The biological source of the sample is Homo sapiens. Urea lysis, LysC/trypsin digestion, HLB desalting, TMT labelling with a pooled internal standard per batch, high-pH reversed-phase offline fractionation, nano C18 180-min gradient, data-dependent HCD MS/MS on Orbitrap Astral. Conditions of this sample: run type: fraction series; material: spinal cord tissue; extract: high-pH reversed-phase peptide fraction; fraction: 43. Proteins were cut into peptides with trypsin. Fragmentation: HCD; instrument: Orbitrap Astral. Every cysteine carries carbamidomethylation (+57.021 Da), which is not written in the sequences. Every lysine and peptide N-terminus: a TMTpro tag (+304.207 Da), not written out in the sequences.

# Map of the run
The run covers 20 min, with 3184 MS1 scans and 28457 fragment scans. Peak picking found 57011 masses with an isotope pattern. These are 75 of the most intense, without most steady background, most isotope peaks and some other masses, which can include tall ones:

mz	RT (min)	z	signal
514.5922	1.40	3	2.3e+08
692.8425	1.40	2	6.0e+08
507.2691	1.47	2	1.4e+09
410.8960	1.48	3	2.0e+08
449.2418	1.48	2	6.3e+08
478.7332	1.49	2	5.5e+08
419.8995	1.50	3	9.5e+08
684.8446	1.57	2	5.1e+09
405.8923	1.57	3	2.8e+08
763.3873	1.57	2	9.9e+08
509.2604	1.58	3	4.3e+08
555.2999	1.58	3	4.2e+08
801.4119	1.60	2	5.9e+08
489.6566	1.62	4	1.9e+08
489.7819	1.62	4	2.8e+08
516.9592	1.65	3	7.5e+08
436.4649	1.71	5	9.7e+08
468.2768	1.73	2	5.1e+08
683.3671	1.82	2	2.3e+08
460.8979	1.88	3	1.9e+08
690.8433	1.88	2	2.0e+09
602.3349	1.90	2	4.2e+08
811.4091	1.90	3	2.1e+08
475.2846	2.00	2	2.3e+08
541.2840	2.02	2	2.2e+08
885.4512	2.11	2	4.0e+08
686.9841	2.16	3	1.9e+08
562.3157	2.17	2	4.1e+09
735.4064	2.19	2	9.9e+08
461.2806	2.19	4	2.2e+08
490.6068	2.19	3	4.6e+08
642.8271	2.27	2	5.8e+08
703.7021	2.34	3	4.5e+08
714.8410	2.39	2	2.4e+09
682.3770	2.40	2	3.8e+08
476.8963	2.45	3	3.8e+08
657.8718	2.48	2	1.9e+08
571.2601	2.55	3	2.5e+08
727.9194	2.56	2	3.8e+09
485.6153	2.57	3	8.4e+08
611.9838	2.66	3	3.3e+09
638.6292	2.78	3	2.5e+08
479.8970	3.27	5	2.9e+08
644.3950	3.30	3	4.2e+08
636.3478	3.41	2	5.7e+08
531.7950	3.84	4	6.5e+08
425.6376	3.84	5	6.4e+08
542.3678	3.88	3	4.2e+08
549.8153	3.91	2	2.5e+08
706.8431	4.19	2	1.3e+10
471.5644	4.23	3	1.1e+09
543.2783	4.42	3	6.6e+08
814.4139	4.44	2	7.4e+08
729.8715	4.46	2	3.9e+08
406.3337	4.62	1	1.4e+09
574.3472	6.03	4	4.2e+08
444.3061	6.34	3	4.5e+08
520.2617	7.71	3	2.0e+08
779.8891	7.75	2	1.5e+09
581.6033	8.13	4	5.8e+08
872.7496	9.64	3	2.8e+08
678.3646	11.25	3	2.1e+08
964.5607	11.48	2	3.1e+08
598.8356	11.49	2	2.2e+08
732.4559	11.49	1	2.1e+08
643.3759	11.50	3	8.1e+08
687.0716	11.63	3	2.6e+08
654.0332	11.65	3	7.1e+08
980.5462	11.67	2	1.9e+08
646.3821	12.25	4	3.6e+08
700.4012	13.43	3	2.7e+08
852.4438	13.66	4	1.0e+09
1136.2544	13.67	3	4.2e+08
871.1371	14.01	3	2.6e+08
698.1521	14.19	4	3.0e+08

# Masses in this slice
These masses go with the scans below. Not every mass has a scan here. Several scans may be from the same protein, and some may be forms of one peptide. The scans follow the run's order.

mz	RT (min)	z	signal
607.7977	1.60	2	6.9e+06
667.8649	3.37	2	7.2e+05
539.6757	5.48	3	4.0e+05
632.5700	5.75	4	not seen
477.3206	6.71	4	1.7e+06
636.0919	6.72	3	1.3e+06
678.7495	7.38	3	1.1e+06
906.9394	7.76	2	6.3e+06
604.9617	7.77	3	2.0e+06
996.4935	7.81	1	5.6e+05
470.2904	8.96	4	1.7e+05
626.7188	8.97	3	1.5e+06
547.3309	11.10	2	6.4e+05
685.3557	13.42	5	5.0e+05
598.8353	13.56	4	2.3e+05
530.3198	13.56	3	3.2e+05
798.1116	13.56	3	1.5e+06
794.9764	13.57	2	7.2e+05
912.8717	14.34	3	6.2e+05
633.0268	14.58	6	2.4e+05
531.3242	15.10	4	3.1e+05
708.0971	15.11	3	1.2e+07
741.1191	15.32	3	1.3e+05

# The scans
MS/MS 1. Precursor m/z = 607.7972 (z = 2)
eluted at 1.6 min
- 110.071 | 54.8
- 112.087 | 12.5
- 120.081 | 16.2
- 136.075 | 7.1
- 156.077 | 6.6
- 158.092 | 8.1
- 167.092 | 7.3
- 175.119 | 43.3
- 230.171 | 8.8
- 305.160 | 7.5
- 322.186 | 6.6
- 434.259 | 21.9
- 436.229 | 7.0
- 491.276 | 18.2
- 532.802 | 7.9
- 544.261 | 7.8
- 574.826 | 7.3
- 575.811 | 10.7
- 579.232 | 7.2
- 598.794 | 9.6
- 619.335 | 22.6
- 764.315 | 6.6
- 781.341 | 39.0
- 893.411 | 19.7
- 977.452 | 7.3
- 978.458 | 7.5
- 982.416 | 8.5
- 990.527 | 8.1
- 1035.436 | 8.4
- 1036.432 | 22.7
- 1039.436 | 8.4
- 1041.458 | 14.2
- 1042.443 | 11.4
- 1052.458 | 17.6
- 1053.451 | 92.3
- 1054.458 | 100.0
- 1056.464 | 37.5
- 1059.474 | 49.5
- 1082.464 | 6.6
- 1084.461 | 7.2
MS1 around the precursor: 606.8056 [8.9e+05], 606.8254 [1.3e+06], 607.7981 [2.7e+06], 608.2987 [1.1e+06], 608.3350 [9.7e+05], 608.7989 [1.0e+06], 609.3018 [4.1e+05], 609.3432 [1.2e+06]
Suggested sequence: EGQCNFR - 99%
From: Neural cell adhesion molecule L1 (L1CAM, P32004)
Fragment assignments:
- 110.071 | 54.8 n/a
- 112.087 | 12.5 immonium R-NH3
- 120.081 | 16.2 immonium F
- 136.075 | 7.1 n/a
- 156.077 | 6.6 n/a
- 158.092 | 8.1 y1-NH3
- 167.092 | 7.3 n/a
- 175.119 | 43.3 y1
- 230.171 | 8.8 n/a
- 305.160 | 7.5 y2-NH3
- 322.186 | 6.6 y2
- 434.259 | 21.9 b1
- 436.229 | 7.0 y3
- 491.276 | 18.2 b2
- 532.802 | 7.9 n/a
- 544.261 | 7.8 n/a
- 574.826 | 7.3 n/a
- 575.811 | 10.7 n/a
- 579.232 | 7.2 y4-NH3
- 598.794 | 9.6 p-H2O^2+
- 619.335 | 22.6 b3
- 764.315 | 6.6 y6-NH3
- 781.341 | 39.0 y6
- 893.411 | 19.7 b5
- 977.452 | 7.3 n/a
- 978.458 | 7.5 n/a
- 982.416 | 8.5 n/a
- 990.527 | 8.1 n/a
- 1035.436 | 8.4 n/a
- 1036.432 | 22.7 n/a
- 1039.436 | 8.4 n/a
- 1041.458 | 14.2 n/a
- 1042.443 | 11.4 n/a
- 1052.458 | 17.6 n/a
- 1053.451 | 92.3 n/a
- 1054.458 | 100.0 n/a
- 1056.464 | 37.5 n/a
- 1059.474 | 49.5 n/a
- 1082.464 | 6.6 n/a
- 1084.461 | 7.2 n/a

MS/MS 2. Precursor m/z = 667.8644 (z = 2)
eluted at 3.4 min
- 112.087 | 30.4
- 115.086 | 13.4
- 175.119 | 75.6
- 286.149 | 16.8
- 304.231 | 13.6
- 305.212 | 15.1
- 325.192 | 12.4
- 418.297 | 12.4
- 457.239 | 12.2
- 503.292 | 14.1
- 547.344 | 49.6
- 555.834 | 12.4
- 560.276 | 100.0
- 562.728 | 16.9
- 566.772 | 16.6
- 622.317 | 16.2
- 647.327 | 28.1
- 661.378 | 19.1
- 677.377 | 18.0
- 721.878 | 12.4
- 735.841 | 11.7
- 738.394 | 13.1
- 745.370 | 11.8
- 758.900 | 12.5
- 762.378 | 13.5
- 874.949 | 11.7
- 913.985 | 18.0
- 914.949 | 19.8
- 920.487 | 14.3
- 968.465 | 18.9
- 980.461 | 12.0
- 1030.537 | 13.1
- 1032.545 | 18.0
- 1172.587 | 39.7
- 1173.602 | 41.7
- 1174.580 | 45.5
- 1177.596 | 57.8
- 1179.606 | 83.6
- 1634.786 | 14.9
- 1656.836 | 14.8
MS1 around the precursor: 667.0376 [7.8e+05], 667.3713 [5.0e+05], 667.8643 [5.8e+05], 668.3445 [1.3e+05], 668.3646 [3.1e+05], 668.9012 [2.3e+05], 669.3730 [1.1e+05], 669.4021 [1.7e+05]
Suggested sequence: LELDEQQR - 98%
From: Dual specificity mitogen-activated protein kinase kinase 1 (MAP2K1, Q02750)
Fragment assignments:
- 112.087 | 30.4 immonium R-NH3
- 115.086 | 13.4 n/a
- 175.119 | 75.6 y1
- 286.149 | 16.8 y2-NH3
- 304.231 | 13.6 n/a
- 305.212 | 15.1 tag ion
- 325.192 | 12.4 n/a
- 418.297 | 12.4 b1
- 457.239 | 12.2 n/a
- 503.292 | 14.1 n/a
- 547.344 | 49.6 b2
- 555.834 | 12.4 n/a
- 560.276 | 100.0 y4
- 562.728 | 16.9 n/a
- 566.772 | 16.6 n/a
- 622.317 | 16.2 n/a
- 647.327 | 28.1 n/a
- 661.378 | 19.1 n/a
- 677.377 | 18.0 n/a
- 721.878 | 12.4 n/a
- 735.841 | 11.7 n/a
- 738.394 | 13.1 n/a
- 745.370 | 11.8 n/a
- 758.900 | 12.5 n/a
- 762.378 | 13.5 n/a
- 874.949 | 11.7 n/a
- 913.985 | 18.0 n/a
- 914.949 | 19.8 n/a
- 920.487 | 14.3 n/a
- 968.465 | 18.9 n/a
- 980.461 | 12.0 n/a
- 1030.537 | 13.1 n/a
- 1032.545 | 18.0 b6
- 1172.587 | 39.7 n/a
- 1173.602 | 41.7 n/a
- 1174.580 | 45.5 n/a
- 1177.596 | 57.8 n/a
- 1179.606 | 83.6 n/a
- 1634.786 | 14.9 n/a
- 1656.836 | 14.8 n/a

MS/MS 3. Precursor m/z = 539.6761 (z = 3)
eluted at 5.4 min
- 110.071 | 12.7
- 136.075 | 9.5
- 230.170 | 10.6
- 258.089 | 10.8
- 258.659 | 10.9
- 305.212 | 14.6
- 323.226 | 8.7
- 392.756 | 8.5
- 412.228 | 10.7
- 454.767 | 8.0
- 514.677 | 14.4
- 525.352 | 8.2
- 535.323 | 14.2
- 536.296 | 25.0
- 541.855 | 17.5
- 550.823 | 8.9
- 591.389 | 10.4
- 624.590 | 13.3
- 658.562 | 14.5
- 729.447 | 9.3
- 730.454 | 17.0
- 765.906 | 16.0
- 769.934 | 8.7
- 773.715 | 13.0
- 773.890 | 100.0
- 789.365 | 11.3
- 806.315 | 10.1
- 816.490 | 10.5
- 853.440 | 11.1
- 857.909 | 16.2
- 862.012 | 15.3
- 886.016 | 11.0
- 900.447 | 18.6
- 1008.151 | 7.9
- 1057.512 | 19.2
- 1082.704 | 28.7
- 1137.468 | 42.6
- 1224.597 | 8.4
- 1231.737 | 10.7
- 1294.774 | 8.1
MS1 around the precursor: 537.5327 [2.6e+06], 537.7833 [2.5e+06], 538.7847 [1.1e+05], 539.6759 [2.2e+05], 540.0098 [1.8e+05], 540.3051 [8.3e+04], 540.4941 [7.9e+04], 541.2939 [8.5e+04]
Suggested sequence: MVPALPPKR - 90%
From: Sorting nexin-8 (SNX8, Q9Y5X2)
Fragment assignments:
- 110.071 | 12.7 n/a
- 136.075 | 9.5 n/a
- 230.170 | 10.6 n/a
- 258.089 | 10.8 n/a
- 258.659 | 10.9 n/a
- 305.212 | 14.6 tag ion
- 323.226 | 8.7 n/a
- 392.756 | 8.5 y4-NH3^2+
- 412.228 | 10.7 n/a
- 454.767 | 8.0 n/a
- 514.677 | 14.4 n/a
- 525.352 | 8.2 n/a
- 535.323 | 14.2 b2
- 536.296 | 25.0 n/a
- 541.855 | 17.5 y7^2+
- 550.823 | 8.9 n/a
- 591.389 | 10.4 y8^2+
- 624.590 | 13.3 n/a
- 658.562 | 14.5 n/a
- 729.447 | 9.3 n/a
- 730.454 | 17.0 n/a
- 765.906 | 16.0 n/a
- 769.934 | 8.7 n/a
- 773.715 | 13.0 n/a
- 773.890 | 100.0 n/a
- 789.365 | 11.3 n/a
- 806.315 | 10.1 n/a
- 816.490 | 10.5 b5
- 853.440 | 11.1 n/a
- 857.909 | 16.2 n/a
- 862.012 | 15.3 n/a
- 886.016 | 11.0 n/a
- 900.447 | 18.6 n/a
- 1008.151 | 7.9 n/a
- 1057.512 | 19.2 n/a
- 1082.704 | 28.7 y7
- 1137.468 | 42.6 n/a
- 1224.597 | 8.4 n/a
- 1231.737 | 10.7 n/a
- 1294.774 | 8.1 n/a

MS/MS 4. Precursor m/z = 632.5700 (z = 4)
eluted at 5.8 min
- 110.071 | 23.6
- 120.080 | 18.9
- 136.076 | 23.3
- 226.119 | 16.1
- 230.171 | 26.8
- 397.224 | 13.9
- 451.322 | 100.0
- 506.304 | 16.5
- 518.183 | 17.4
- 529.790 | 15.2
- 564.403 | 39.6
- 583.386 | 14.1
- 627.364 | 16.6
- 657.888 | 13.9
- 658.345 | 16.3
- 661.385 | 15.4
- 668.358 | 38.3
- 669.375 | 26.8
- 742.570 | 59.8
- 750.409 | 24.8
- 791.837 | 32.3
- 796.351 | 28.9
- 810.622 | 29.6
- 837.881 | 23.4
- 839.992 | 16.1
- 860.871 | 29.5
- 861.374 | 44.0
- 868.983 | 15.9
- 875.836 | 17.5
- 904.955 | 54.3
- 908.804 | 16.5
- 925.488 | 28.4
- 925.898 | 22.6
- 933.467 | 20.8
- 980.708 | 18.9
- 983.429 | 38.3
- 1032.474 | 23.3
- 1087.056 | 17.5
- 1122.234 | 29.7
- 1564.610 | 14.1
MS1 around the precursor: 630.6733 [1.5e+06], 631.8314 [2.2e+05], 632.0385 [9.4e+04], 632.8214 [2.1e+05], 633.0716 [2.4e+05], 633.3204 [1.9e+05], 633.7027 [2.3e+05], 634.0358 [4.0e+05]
Suggested sequence: EAYDSDNPQHEEMLLK - 90%
From: ELMO domain-containing protein 1 (ELMOD1, Q8N336)
Fragment assignments:
- 110.071 | 23.6 immonium H
- 120.080 | 18.9 n/a
- 136.076 | 23.3 immonium Y
- 226.119 | 16.1 n/a
- 230.171 | 26.8 n/a
- 397.224 | 13.9 n/a
- 451.322 | 100.0 y1
- 506.304 | 16.5 n/a
- 518.183 | 17.4 n/a
- 529.790 | 15.2 n/a
- 564.403 | 39.6 y2
- 583.386 | 14.1 n/a
- 627.364 | 16.6 n/a
- 657.888 | 13.9 n/a
- 658.345 | 16.3 n/a
- 661.385 | 15.4 n/a
- 668.358 | 38.3 b3
- 669.375 | 26.8 n/a
- 742.570 | 59.8 n/a
- 750.409 | 24.8 n/a
- 791.837 | 32.3 n/a
- 796.351 | 28.9 n/a
- 810.622 | 29.6 n/a
- 837.881 | 23.4 n/a
- 839.992 | 16.1 n/a
- 860.871 | 29.5 n/a
- 861.374 | 44.0 n/a
- 868.983 | 15.9 n/a
- 875.836 | 17.5 n/a
- 904.955 | 54.3 n/a
- 908.804 | 16.5 n/a
- 925.488 | 28.4 n/a
- 925.898 | 22.6 b13^2+
- 933.467 | 20.8 n/a
- 980.708 | 18.9 n/a
- 983.429 | 38.3 n/a
- 1032.474 | 23.3 n/a
- 1087.056 | 17.5 n/a
- 1122.234 | 29.7 n/a
- 1564.610 | 14.1 n/a

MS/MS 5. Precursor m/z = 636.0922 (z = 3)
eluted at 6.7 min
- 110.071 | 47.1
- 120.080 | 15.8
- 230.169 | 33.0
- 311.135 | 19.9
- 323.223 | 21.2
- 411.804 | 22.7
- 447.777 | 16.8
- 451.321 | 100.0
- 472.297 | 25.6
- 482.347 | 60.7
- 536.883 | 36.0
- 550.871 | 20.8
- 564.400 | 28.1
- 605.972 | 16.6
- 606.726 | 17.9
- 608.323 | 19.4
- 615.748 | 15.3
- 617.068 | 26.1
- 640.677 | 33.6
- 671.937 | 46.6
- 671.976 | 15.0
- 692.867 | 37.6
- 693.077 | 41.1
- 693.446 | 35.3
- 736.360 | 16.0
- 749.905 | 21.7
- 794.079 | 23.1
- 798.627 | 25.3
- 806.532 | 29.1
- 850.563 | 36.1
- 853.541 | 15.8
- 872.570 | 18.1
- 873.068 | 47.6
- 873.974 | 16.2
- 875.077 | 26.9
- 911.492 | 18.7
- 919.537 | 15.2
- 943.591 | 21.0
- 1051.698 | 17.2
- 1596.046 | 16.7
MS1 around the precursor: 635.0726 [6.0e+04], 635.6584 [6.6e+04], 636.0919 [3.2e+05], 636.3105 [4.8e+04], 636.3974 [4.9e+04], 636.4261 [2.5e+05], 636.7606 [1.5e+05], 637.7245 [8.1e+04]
Suggested sequence: KLIHLEIK - 99%
From: Dual specificity mitogen-activated protein kinase kinase 1 (MAP2K1, Q02750) (or a close relative)
Fragment assignments:
- 110.071 | 47.1 immonium H
- 120.080 | 15.8 n/a
- 230.169 | 33.0 n/a
- 311.135 | 19.9 n/a
- 323.223 | 21.2 n/a
- 411.804 | 22.7 n/a
- 447.777 | 16.8 n/a
- 451.321 | 100.0 y1
- 472.297 | 25.6 y5^2+
- 482.347 | 60.7 b3^2+
- 536.883 | 36.0 n/a
- 550.871 | 20.8 b4^2+
- 564.400 | 28.1 y2
- 605.972 | 16.6 n/a
- 606.726 | 17.9 n/a
- 608.323 | 19.4 n/a
- 615.748 | 15.3 n/a
- 617.068 | 26.1 n/a
- 640.677 | 33.6 n/a
- 671.937 | 46.6 b6^2+
- 671.976 | 15.0 n/a
- 692.867 | 37.6 n/a
- 693.077 | 41.1 n/a
- 693.446 | 35.3 y3
- 736.360 | 16.0 n/a
- 749.905 | 21.7 n/a
- 794.079 | 23.1 n/a
- 798.627 | 25.3 n/a
- 806.532 | 29.1 y4
- 850.563 | 36.1 n/a
- 853.541 | 15.8 n/a
- 872.570 | 18.1 n/a
- 873.068 | 47.6 n/a
- 873.974 | 16.2 n/a
- 875.077 | 26.9 n/a
- 911.492 | 18.7 n/a
- 919.537 | 15.2 n/a
- 943.591 | 21.0 y5
- 1051.698 | 17.2 n/a
- 1596.046 | 16.7 n/a

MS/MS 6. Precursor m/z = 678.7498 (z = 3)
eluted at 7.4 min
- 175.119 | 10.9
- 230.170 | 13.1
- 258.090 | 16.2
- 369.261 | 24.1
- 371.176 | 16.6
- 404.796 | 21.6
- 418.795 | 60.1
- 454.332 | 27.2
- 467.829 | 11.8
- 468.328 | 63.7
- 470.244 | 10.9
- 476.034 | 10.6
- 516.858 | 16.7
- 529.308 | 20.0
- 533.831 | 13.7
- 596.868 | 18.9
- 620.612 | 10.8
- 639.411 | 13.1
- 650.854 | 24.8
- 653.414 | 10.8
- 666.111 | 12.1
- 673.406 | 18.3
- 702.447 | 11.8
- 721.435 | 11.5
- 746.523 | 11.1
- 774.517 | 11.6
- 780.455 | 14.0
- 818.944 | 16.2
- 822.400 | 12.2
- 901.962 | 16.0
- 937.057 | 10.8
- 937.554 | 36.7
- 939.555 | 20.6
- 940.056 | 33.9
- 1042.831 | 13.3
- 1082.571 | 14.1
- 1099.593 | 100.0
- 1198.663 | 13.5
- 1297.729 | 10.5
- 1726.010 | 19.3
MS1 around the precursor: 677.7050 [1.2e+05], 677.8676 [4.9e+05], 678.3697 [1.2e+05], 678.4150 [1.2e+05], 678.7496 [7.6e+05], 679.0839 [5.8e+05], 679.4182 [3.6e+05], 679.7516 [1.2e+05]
Suggested sequence: KVVPCLVTPVTGR - 99%
From: Filamin-B (FLNB, O75369)
Fragment assignments:
- 175.119 | 10.9 y1
- 230.170 | 13.1 n/a
- 258.090 | 16.2 int PC
- 369.261 | 24.1 b1^2+
- 371.176 | 16.6 int PCL
- 404.796 | 21.6 n/a
- 418.795 | 60.1 b2^2+
- 454.332 | 27.2 n/a
- 467.829 | 11.8 n/a
- 468.328 | 63.7 b3^2+
- 470.244 | 10.9 int VPCL
- 476.034 | 10.6 n/a
- 516.858 | 16.7 b4^2+
- 529.308 | 20.0 y5
- 533.831 | 13.7 n/a
- 596.868 | 18.9 b5^2+
- 620.612 | 10.8 n/a
- 639.411 | 13.1 n/a
- 650.854 | 24.8 n/a
- 653.414 | 10.8 b6^2+
- 666.111 | 12.1 n/a
- 673.406 | 18.3 n/a
- 702.447 | 11.8 n/a
- 721.435 | 11.5 n/a
- 746.523 | 11.1 n/a
- 774.517 | 11.6 n/a
- 780.455 | 14.0 n/a
- 818.944 | 16.2 n/a
- 822.400 | 12.2 n/a
- 901.962 | 16.0 n/a
- 937.057 | 10.8 n/a
- 937.554 | 36.7 n/a
- 939.555 | 20.6 n/a
- 940.056 | 33.9 n/a
- 1042.831 | 13.3 n/a
- 1082.571 | 14.1 y10-NH3
- 1099.593 | 100.0 y10
- 1198.663 | 13.5 y11
- 1297.729 | 10.5 y12
- 1726.010 | 19.3 n/a

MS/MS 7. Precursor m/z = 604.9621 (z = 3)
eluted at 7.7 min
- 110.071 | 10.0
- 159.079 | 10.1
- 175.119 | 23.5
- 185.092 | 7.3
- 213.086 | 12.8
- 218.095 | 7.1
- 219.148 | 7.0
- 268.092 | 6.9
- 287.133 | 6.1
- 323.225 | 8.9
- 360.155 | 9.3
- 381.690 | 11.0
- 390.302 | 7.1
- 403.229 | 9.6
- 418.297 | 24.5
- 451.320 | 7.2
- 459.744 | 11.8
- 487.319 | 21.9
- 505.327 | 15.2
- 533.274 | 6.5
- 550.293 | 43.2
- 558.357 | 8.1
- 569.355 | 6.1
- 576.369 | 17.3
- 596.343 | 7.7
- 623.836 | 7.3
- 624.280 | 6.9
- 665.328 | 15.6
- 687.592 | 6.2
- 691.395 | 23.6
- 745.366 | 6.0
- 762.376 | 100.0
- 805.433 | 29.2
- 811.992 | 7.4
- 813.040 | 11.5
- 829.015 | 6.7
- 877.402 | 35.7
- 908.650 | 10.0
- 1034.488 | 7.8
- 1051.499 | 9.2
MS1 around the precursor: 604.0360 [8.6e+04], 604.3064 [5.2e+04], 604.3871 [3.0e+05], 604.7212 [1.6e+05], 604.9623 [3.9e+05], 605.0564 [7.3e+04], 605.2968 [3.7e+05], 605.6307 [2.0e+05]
Suggested sequence: LSADNMDPDFVER - 99%
From: Sorting nexin-4 (SNX4, O95219)
Fragment assignments:
- 110.071 | 10.0 n/a
- 159.079 | 10.1 n/a
- 175.119 | 23.5 y1
- 185.092 | 7.3 int DP-CO
- 213.086 | 12.8 int DP
- 218.095 | 7.1 n/a
- 219.148 | 7.0 n/a
- 268.092 | 6.9 n/a
- 287.133 | 6.1 y2-NH3
- 323.225 | 8.9 n/a
- 360.155 | 9.3 int PDF
- 381.690 | 11.0 y6^2+
- 390.302 | 7.1 a1
- 403.229 | 9.6 y3
- 418.297 | 24.5 b1
- 451.320 | 7.2 n/a
- 459.744 | 11.8 n/a
- 487.319 | 21.9 b2-H2O
- 505.327 | 15.2 b2
- 533.274 | 6.5 y4-NH3
- 550.293 | 43.2 y4
- 558.357 | 8.1 b3-H2O
- 569.355 | 6.1 n/a
- 576.369 | 17.3 b3
- 596.343 | 7.7 n/a
- 623.836 | 7.3 n/a
- 624.280 | 6.9 n/a
- 665.328 | 15.6 y5
- 687.592 | 6.2 n/a
- 691.395 | 23.6 b4
- 745.366 | 6.0 n/a
- 762.376 | 100.0 y6
- 805.433 | 29.2 b5
- 811.992 | 7.4 n/a
- 813.040 | 11.5 n/a
- 829.015 | 6.7 n/a
- 877.402 | 35.7 y7
- 908.650 | 10.0 n/a
- 1034.488 | 7.8 b7-NH3
- 1051.499 | 9.2 b7

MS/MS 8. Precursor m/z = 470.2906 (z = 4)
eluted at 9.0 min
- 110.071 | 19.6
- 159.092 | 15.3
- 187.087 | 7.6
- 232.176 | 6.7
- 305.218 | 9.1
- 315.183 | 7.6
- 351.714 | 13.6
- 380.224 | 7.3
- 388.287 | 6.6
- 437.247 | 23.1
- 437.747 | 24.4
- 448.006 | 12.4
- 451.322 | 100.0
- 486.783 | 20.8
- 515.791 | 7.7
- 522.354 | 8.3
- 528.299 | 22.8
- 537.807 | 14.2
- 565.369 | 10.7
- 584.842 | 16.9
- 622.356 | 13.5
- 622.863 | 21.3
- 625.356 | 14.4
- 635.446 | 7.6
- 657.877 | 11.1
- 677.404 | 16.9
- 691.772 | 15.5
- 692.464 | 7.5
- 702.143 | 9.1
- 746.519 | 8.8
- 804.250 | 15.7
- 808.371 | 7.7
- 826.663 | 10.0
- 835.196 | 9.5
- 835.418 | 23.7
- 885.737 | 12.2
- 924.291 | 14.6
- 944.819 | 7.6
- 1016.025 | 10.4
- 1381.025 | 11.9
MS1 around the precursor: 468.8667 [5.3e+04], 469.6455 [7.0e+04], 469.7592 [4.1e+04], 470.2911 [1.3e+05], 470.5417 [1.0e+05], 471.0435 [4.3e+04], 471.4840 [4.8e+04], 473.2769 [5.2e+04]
Suggested sequence: FLHGNVTLGALK - 99%
From: Ubiquitin-like protein 3 (UBL3, O95164)
Fragment assignments:
- 110.071 | 19.6 immonium H
- 159.092 | 15.3 n/a
- 187.087 | 7.6 n/a
- 232.176 | 6.7 n/a
- 305.218 | 9.1 n/a
- 315.183 | 7.6 n/a
- 351.714 | 13.6 b3^2+
- 380.224 | 7.3 b4^2+
- 388.287 | 6.6 n/a
- 437.247 | 23.1 b5^2+
- 437.747 | 24.4 b5^2+ M+1
- 448.006 | 12.4 n/a
- 451.322 | 100.0 y1
- 486.783 | 20.8 b6^2+
- 515.791 | 7.7 n/a
- 522.354 | 8.3 n/a
- 528.299 | 22.8 b7-H2O^2+
- 537.807 | 14.2 n/a
- 565.369 | 10.7 b2
- 584.842 | 16.9 b8-H2O^2+
- 622.356 | 13.5 b9^2+
- 622.863 | 21.3 n/a
- 625.356 | 14.4 n/a
- 635.446 | 7.6 y3
- 657.877 | 11.1 b10^2+
- 677.404 | 16.9 n/a
- 691.772 | 15.5 n/a
- 692.464 | 7.5 y4
- 702.143 | 9.1 n/a
- 746.519 | 8.8 n/a
- 804.250 | 15.7 n/a
- 808.371 | 7.7 n/a
- 826.663 | 10.0 n/a
- 835.196 | 9.5 n/a
- 835.418 | 23.7 n/a
- 885.737 | 12.2 n/a
- 924.291 | 14.6 n/a
- 944.819 | 7.6 n/a
- 1016.025 | 10.4 n/a
- 1381.025 | 11.9 n/a

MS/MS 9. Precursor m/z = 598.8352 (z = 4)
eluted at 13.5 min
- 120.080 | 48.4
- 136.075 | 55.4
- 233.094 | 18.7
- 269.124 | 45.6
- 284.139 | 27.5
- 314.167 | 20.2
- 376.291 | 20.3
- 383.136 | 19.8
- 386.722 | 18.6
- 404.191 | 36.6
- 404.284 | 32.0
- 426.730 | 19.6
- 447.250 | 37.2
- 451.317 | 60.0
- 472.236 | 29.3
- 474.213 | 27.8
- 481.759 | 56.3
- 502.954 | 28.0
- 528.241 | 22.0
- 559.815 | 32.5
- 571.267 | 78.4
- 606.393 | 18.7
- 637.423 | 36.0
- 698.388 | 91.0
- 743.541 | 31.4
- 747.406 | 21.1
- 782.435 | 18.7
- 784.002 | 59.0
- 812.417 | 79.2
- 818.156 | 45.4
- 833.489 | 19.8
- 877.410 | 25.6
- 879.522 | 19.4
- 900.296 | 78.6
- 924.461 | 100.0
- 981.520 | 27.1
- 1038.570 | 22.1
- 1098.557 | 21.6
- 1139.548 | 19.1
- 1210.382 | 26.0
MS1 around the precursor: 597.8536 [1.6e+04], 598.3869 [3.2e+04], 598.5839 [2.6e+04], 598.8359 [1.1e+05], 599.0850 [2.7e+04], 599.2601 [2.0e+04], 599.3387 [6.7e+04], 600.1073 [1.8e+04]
Suggested sequence: VMYTPMAPGNYLISVK - 90%
From: Filamin-B (FLNB, O75369)
Fragment assignments:
- 120.080 | 48.4 n/a
- 136.075 | 55.4 immonium Y
- 233.094 | 18.7 n/a
- 269.124 | 45.6 int PGN
- 284.139 | 27.5 n/a
- 314.167 | 20.2 n/a
- 376.291 | 20.3 a1
- 383.136 | 19.8 n/a
- 386.722 | 18.6 n/a
- 404.191 | 36.6 n/a
- 404.284 | 32.0 b1
- 426.730 | 19.6 n/a
- 447.250 | 37.2 n/a
- 451.317 | 60.0 y1
- 472.236 | 29.3 n/a
- 474.213 | 27.8 n/a
- 481.759 | 56.3 n/a
- 502.954 | 28.0 n/a
- 528.241 | 22.0 n/a
- 559.815 | 32.5 n/a
- 571.267 | 78.4 n/a
- 606.393 | 18.7 n/a
- 637.423 | 36.0 y3
- 698.388 | 91.0 b3
- 743.541 | 31.4 n/a
- 747.406 | 21.1 n/a
- 782.435 | 18.7 n/a
- 784.002 | 59.0 n/a
- 812.417 | 79.2 n/a
- 818.156 | 45.4 n/a
- 833.489 | 19.8 n/a
- 877.410 | 25.6 n/a
- 879.522 | 19.4 n/a
- 900.296 | 78.6 n/a
- 924.461 | 100.0 n/a
- 981.520 | 27.1 n/a
- 1038.570 | 22.1 n/a
- 1098.557 | 21.6 b7
- 1139.548 | 19.1 n/a
- 1210.382 | 26.0 n/a

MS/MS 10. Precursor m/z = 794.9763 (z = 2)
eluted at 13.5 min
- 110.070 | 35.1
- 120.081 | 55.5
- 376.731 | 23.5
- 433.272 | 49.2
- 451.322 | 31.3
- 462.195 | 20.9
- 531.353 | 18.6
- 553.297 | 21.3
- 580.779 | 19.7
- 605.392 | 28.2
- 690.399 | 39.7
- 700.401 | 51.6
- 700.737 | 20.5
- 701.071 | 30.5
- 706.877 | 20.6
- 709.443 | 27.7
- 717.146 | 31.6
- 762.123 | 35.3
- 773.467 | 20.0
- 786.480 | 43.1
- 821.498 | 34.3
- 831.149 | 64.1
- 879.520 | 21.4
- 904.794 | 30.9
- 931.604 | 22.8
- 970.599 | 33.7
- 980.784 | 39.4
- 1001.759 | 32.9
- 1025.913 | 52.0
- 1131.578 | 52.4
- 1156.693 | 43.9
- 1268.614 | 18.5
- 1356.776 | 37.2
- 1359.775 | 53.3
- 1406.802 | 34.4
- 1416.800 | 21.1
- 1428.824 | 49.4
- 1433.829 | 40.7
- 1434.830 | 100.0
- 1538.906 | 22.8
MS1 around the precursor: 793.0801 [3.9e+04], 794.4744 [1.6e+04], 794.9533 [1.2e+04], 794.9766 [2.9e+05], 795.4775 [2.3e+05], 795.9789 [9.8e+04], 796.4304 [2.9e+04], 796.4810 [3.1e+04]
Suggested sequence: QWALLTGLVGAR - 90%
From: Spectrin beta chain, non-erythrocytic 4 (SPTBN4, Q9H254)
Fragment assignments:
- 110.070 | 35.1 n/a
- 120.081 | 55.5 n/a
- 376.731 | 23.5 n/a
- 433.272 | 49.2 b1
- 451.322 | 31.3 n/a
- 462.195 | 20.9 n/a
- 531.353 | 18.6 n/a
- 553.297 | 21.3 n/a
- 580.779 | 19.7 n/a
- 605.392 | 28.2 n/a
- 690.399 | 39.7 b3
- 700.401 | 51.6 n/a
- 700.737 | 20.5 n/a
- 701.071 | 30.5 n/a
- 706.877 | 20.6 n/a
- 709.443 | 27.7 n/a
- 717.146 | 31.6 n/a
- 762.123 | 35.3 n/a
- 773.467 | 20.0 n/a
- 786.480 | 43.1 y8
- 821.498 | 34.3 n/a
- 831.149 | 64.1 n/a
- 879.520 | 21.4 n/a
- 904.794 | 30.9 n/a
- 931.604 | 22.8 n/a
- 970.599 | 33.7 y10
- 980.784 | 39.4 n/a
- 1001.759 | 32.9 n/a
- 1025.913 | 52.0 n/a
- 1131.578 | 52.4 n/a
- 1156.693 | 43.9 y11
- 1268.614 | 18.5 n/a
- 1356.776 | 37.2 n/a
- 1359.775 | 53.3 n/a
- 1406.802 | 34.4 n/a
- 1416.800 | 21.1 n/a
- 1428.824 | 49.4 n/a
- 1433.829 | 40.7 n/a
- 1434.830 | 100.0 n/a
- 1538.906 | 22.8 n/a

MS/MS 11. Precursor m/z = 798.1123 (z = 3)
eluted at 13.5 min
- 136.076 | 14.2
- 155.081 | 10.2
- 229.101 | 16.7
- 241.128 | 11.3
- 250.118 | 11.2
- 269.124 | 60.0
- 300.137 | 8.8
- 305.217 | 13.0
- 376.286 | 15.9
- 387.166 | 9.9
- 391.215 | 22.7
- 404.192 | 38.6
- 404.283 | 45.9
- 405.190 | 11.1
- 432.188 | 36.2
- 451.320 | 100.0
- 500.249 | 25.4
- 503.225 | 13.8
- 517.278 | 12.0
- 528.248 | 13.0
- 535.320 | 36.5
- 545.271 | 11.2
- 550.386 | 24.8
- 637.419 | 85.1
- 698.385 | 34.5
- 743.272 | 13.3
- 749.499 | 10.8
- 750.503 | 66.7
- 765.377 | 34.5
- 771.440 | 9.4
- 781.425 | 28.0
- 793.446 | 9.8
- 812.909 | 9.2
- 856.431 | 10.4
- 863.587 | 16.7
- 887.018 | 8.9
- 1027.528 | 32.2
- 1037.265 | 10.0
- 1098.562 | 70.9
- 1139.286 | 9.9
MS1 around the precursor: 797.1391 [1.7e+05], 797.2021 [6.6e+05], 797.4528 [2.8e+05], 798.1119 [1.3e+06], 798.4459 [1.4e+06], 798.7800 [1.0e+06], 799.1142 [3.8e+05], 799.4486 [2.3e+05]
Same neutral mass as scan 9, at another charge and at about the same time. Shared peaks include that scan's b1, b3, b7, y1 and y3.
Suggested sequence: VMYTPMAPGNYLISVK - 99%
From: Filamin-B (FLNB, O75369)
Fragment assignments:
- 136.076 | 14.2 immonium Y
- 155.081 | 10.2 int PG
- 229.101 | 16.7 int PM
- 241.128 | 11.3 n/a
- 250.118 | 11.2 n/a
- 269.124 | 60.0 int PGN
- 300.137 | 8.8 int PMA
- 305.217 | 13.0 n/a
- 376.286 | 15.9 a1
- 387.166 | 9.9 n/a
- 391.215 | 22.7 n/a
- 404.192 | 38.6 n/a
- 404.283 | 45.9 b1
- 405.190 | 11.1 n/a
- 432.188 | 36.2 int PGNY
- 451.320 | 100.0 y1
- 500.249 | 25.4 n/a
- 503.225 | 13.8 n/a
- 517.278 | 12.0 n/a
- 528.248 | 13.0 n/a
- 535.320 | 36.5 b2
- 545.271 | 11.2 int PGNYL
- 550.386 | 24.8 y2
- 637.419 | 85.1 y3
- 698.385 | 34.5 b3
- 743.272 | 13.3 n/a
- 749.499 | 10.8 n/a
- 750.503 | 66.7 y4
- 765.377 | 34.5 n/a
- 771.440 | 9.4 n/a
- 781.425 | 28.0 b4-H2O
- 793.446 | 9.8 n/a
- 812.909 | 9.2 n/a
- 856.431 | 10.4 n/a
- 863.587 | 16.7 y5
- 887.018 | 8.9 n/a
- 1027.528 | 32.2 b6
- 1037.265 | 10.0 n/a
- 1098.562 | 70.9 b7
- 1139.286 | 9.9 n/a

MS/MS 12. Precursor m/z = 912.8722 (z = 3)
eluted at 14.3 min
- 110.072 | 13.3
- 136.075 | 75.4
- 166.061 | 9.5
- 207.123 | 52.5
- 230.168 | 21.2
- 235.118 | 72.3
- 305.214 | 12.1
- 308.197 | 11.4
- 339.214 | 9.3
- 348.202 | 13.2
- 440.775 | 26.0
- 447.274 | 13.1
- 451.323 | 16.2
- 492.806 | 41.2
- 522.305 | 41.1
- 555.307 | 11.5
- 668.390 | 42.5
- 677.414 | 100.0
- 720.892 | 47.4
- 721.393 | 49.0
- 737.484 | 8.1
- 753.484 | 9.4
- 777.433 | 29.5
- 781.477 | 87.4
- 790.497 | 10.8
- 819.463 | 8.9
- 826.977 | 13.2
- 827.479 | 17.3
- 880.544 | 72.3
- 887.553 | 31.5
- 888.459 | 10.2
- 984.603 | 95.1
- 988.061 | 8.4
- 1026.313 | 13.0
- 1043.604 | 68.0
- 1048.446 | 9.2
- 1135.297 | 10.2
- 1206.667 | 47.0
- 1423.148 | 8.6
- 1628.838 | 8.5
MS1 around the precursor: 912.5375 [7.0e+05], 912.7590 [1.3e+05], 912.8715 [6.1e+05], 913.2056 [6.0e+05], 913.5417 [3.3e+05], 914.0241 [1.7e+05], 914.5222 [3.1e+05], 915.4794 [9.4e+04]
Suggested sequence: SYLLVYYPHIVVPPLPEK as its M+1 isotope - 99%
From: Sorting nexin-4 (SNX4, O95219)
Fragment assignments:
- 110.072 | 13.3 immonium H
- 136.075 | 75.4 immonium Y
- 166.061 | 9.5 n/a
- 207.123 | 52.5 int PH-CO
- 230.168 | 21.2 n/a
- 235.118 | 72.3 int PH
- 305.214 | 12.1 tag ion
- 308.197 | 11.4 int PPL
- 339.214 | 9.3 y3^2+
- 348.202 | 13.2 int PHI
- 440.775 | 26.0 n/a
- 447.274 | 13.1 n/a
- 451.323 | 16.2 y1
- 492.806 | 41.2 y6^2+
- 522.305 | 41.1 n/a
- 555.307 | 11.5 b2
- 668.390 | 42.5 b3
- 677.414 | 100.0 y3
- 720.892 | 47.4 b9^2+
- 721.393 | 49.0 b9^2+ M+1
- 737.484 | 8.1 n/a
- 753.484 | 9.4 a4
- 777.433 | 29.5 b10^2+
- 781.477 | 87.4 b4
- 790.497 | 10.8 y4
- 819.463 | 8.9 n/a
- 826.977 | 13.2 b11^2+
- 827.479 | 17.3 b11^2+ M+1
- 880.544 | 72.3 b5
- 887.553 | 31.5 y5
- 888.459 | 10.2 n/a
- 984.603 | 95.1 y6
- 988.061 | 8.4 n/a
- 1026.313 | 13.0 n/a
- 1043.604 | 68.0 b6
- 1048.446 | 9.2 n/a
- 1135.297 | 10.2 n/a
- 1206.667 | 47.0 b7
- 1423.148 | 8.6 n/a
- 1628.838 | 8.5 n/a

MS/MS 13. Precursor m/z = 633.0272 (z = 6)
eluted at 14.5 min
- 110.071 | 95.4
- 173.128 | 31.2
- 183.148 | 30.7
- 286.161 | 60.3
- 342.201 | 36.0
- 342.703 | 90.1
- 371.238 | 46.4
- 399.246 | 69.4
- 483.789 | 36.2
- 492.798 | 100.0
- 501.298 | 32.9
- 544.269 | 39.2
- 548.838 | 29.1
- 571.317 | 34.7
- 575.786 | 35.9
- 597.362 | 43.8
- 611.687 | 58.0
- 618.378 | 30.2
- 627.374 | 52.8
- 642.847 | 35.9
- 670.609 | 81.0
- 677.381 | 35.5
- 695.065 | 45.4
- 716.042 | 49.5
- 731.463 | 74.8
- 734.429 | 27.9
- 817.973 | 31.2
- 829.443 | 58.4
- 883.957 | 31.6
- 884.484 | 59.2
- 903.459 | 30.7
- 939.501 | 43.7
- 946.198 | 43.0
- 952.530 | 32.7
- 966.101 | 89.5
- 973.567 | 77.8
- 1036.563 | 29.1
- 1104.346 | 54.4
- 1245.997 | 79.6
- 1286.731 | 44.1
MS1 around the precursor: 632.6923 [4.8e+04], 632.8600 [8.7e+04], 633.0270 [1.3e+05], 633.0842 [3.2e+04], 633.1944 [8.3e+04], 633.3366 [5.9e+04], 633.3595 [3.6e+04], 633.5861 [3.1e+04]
Suggested sequence: EHLLVSIPLLINHLQAESIVVHTYAAHALER as its M+2 isotope - 30% or another sequence or form - 70%
From: Exportin-2 (CSE1L, P55060), if the peptide is right
Fragment assignments:
- 110.071 | 95.4 immonium H
- 173.128 | 31.2 n/a
- 183.148 | 30.7 n/a
- 286.161 | 60.3 b2^2+
- 342.201 | 36.0 n/a
- 342.703 | 90.1 b3^2+
- 371.238 | 46.4 n/a
- 399.246 | 69.4 b4^2+
- 483.789 | 36.2 n/a
- 492.798 | 100.0 n/a
- 501.298 | 32.9 n/a
- 544.269 | 39.2 n/a
- 548.838 | 29.1 b7^2+
- 571.317 | 34.7 b2
- 575.786 | 35.9 y10-H2O^2+
- 597.362 | 43.8 b8^2+
- 611.687 | 58.0 n/a
- 618.378 | 30.2 n/a
- 627.374 | 52.8 n/a
- 642.847 | 35.9 n/a
- 670.609 | 81.0 n/a
- 677.381 | 35.5 n/a
- 695.065 | 45.4 n/a
- 716.042 | 49.5 n/a
- 731.463 | 74.8 n/a
- 734.429 | 27.9 n/a
- 817.973 | 31.2 n/a
- 829.443 | 58.4 n/a
- 883.957 | 31.6 y16^2+
- 884.484 | 59.2 n/a
- 903.459 | 30.7 n/a
- 939.501 | 43.7 n/a
- 946.198 | 43.0 n/a
- 952.530 | 32.7 n/a
- 966.101 | 89.5 n/a
- 973.567 | 77.8 n/a
- 1036.563 | 29.1 n/a
- 1104.346 | 54.4 n/a
- 1245.997 | 79.6 n/a
- 1286.731 | 44.1 n/a

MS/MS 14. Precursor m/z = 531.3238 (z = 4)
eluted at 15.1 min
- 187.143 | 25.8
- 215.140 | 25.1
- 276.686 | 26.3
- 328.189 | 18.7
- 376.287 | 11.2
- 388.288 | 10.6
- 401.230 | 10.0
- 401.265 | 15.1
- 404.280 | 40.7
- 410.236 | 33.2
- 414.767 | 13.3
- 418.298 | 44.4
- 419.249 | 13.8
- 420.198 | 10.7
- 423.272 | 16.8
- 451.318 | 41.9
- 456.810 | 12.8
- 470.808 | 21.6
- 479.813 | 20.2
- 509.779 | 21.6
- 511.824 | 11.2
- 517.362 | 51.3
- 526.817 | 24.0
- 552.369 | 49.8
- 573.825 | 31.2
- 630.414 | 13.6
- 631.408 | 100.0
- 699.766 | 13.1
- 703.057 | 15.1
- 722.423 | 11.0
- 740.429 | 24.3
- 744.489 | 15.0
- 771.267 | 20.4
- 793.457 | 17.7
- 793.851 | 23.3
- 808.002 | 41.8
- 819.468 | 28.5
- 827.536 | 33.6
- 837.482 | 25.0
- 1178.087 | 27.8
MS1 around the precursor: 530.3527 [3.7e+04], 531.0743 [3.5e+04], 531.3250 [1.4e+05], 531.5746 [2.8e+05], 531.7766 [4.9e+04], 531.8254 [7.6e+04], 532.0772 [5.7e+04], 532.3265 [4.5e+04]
Suggested sequence: VLNLTLVDLPGMTK - 99%
From: Dynamin-1 (DNM1, Q05193)
Fragment assignments:
- 187.143 | 25.8 int LT-CO
- 215.140 | 25.1 int LT
- 276.686 | 26.3 y2^2+
- 328.189 | 18.7 n/a
- 376.287 | 11.2 a1
- 388.288 | 10.6 n/a
- 401.230 | 10.0 n/a
- 401.265 | 15.1 n/a
- 404.280 | 40.7 b1
- 410.236 | 33.2 y5-H2O^2+
- 414.767 | 13.3 n/a
- 418.298 | 44.4 n/a
- 419.249 | 13.8 y5^2+
- 420.198 | 10.7 n/a
- 423.272 | 16.8 n/a
- 451.318 | 41.9 y1
- 456.810 | 12.8 n/a
- 470.808 | 21.6 n/a
- 479.813 | 20.2 n/a
- 509.779 | 21.6 n/a
- 511.824 | 11.2 n/a
- 517.362 | 51.3 b2
- 526.817 | 24.0 p-H2O^4+
- 552.369 | 49.8 y2
- 573.825 | 31.2 y8-H2O^2+
- 630.414 | 13.6 n/a
- 631.408 | 100.0 b3
- 699.766 | 13.1 n/a
- 703.057 | 15.1 n/a
- 722.423 | 11.0 y4-H2O
- 740.429 | 24.3 y4
- 744.489 | 15.0 b4
- 771.267 | 20.4 n/a
- 793.457 | 17.7 n/a
- 793.851 | 23.3 n/a
- 808.002 | 41.8 n/a
- 819.468 | 28.5 y5-H2O
- 827.536 | 33.6 b5-H2O
- 837.482 | 25.0 y5
- 1178.087 | 27.8 n/a

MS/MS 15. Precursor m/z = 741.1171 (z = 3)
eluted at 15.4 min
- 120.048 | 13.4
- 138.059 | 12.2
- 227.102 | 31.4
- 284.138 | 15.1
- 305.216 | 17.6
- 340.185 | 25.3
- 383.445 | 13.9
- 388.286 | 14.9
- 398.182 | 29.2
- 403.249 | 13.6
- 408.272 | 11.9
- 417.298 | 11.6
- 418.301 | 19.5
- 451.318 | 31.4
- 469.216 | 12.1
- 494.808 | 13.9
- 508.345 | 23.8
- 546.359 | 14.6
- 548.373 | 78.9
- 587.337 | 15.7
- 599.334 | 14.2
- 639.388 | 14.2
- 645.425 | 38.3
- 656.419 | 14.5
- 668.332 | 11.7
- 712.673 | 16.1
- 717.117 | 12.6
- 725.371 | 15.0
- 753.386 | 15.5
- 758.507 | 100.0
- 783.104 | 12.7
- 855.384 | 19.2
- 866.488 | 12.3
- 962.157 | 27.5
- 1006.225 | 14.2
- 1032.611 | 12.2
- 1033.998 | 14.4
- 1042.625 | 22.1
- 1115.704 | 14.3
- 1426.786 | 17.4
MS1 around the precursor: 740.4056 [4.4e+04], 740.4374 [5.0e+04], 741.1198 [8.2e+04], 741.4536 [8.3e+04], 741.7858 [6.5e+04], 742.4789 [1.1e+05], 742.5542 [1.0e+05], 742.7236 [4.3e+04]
Suggested sequence: LQVLPELLFQSTPK - 90%
From: Slit homolog 3 protein (SLIT3, O75094)
Fragment assignments:
- 120.048 | 13.4 n/a
- 138.059 | 12.2 n/a
- 227.102 | 31.4 n/a
- 284.138 | 15.1 n/a
- 305.216 | 17.6 tag ion
- 340.185 | 25.3 int LPE
- 383.445 | 13.9 n/a
- 388.286 | 14.9 n/a
- 398.182 | 29.2 n/a
- 403.249 | 13.6 n/a
- 408.272 | 11.9 n/a
- 417.298 | 11.6 n/a
- 418.301 | 19.5 b1
- 451.318 | 31.4 y1
- 469.216 | 12.1 n/a
- 494.808 | 13.9 n/a
- 508.345 | 23.8 n/a
- 546.359 | 14.6 b2
- 548.373 | 78.9 y2
- 587.337 | 15.7 n/a
- 599.334 | 14.2 n/a
- 639.388 | 14.2 n/a
- 645.425 | 38.3 b3
- 656.419 | 14.5 n/a
- 668.332 | 11.7 n/a
- 712.673 | 16.1 n/a
- 717.117 | 12.6 n/a
- 725.371 | 15.0 n/a
- 753.386 | 15.5 n/a
- 758.507 | 100.0 b4
- 783.104 | 12.7 n/a
- 855.384 | 19.2 n/a
- 866.488 | 12.3 n/a
- 962.157 | 27.5 n/a
- 1006.225 | 14.2 n/a
- 1032.611 | 12.2 n/a
- 1033.998 | 14.4 n/a
- 1042.625 | 22.1 n/a
- 1115.704 | 14.3 n/a
- 1426.786 | 17.4 n/a

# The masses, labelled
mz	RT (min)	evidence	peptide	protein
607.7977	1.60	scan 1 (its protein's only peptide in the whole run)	EGQCNFR	L1CAM (rests on one peptide)
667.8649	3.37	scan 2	LELDEQQR	MAP2K1
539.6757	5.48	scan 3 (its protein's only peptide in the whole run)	MVPALPPKR	SNX8 (rests on one peptide)
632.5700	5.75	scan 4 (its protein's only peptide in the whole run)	EAYDSDNPQHEEMLLK	ELMOD1 (rests on one peptide)
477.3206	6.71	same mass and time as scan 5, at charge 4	KLIHLEIK	MAP2K1 (or a close relative)
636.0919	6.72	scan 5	KLIHLEIK	MAP2K1 (or a close relative)
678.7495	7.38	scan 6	KVVPCLVTPVTGR	FLNB
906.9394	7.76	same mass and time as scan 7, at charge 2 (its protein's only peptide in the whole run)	LSADNMDPDFVER	SNX4 (rests on one peptide)
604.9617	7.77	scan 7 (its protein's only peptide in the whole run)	LSADNMDPDFVER	SNX4 (rests on one peptide)
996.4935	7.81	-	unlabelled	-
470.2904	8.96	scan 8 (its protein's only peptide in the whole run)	FLHGNVTLGALK	UBL3 (rests on one peptide)
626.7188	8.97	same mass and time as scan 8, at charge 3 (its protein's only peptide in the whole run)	FLHGNVTLGALK	UBL3 (rests on one peptide)
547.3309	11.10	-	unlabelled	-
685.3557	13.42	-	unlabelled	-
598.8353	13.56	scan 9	VMYTPMAPGNYLISVK	FLNB
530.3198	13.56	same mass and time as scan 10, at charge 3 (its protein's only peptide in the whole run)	QWALLTGLVGAR	SPTBN4 (rests on one peptide)
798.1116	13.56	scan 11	VMYTPMAPGNYLISVK	FLNB
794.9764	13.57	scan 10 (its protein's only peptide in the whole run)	QWALLTGLVGAR	SPTBN4 (rests on one peptide)
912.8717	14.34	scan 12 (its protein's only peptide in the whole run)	SYLLVYYPHIVVPPLPEK as its M+1 isotope	SNX4 (rests on one peptide)
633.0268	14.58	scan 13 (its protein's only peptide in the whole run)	EHLLVSIPLLINHLQAESIVVHTYAAHALER as its M+2 isotope (only a guess)	CSE1L, if the peptide is right (rests on one peptide)
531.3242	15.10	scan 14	VLNLTLVDLPGMTK	DNM1
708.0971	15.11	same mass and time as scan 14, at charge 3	VLNLTLVDLPGMTK	DNM1
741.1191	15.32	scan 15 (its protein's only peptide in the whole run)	LQVLPELLFQSTPK	SLIT3 (rests on one peptide)

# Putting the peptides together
- Scans 2 and 5: 2 peptides of Dual specificity mitogen-activated protein kinase kinase 1 (MAP2K1, Q02750). These scans cover residues 40-47 and 97-104 of its 393 residues. 1 of the peptides could also come from a close relative.
- Scans 6, 9 and 11: 2 peptides of Filamin-B (FLNB, O75369). These scans cover residues 987-999 and 2440-2455 of its 2602 residues.
- Scans 7 and 12: 2 peptides of Sorting nexin-4 (SNX4, O95219). These scans cover residues 115-132 and 141-153 of its 450 residues.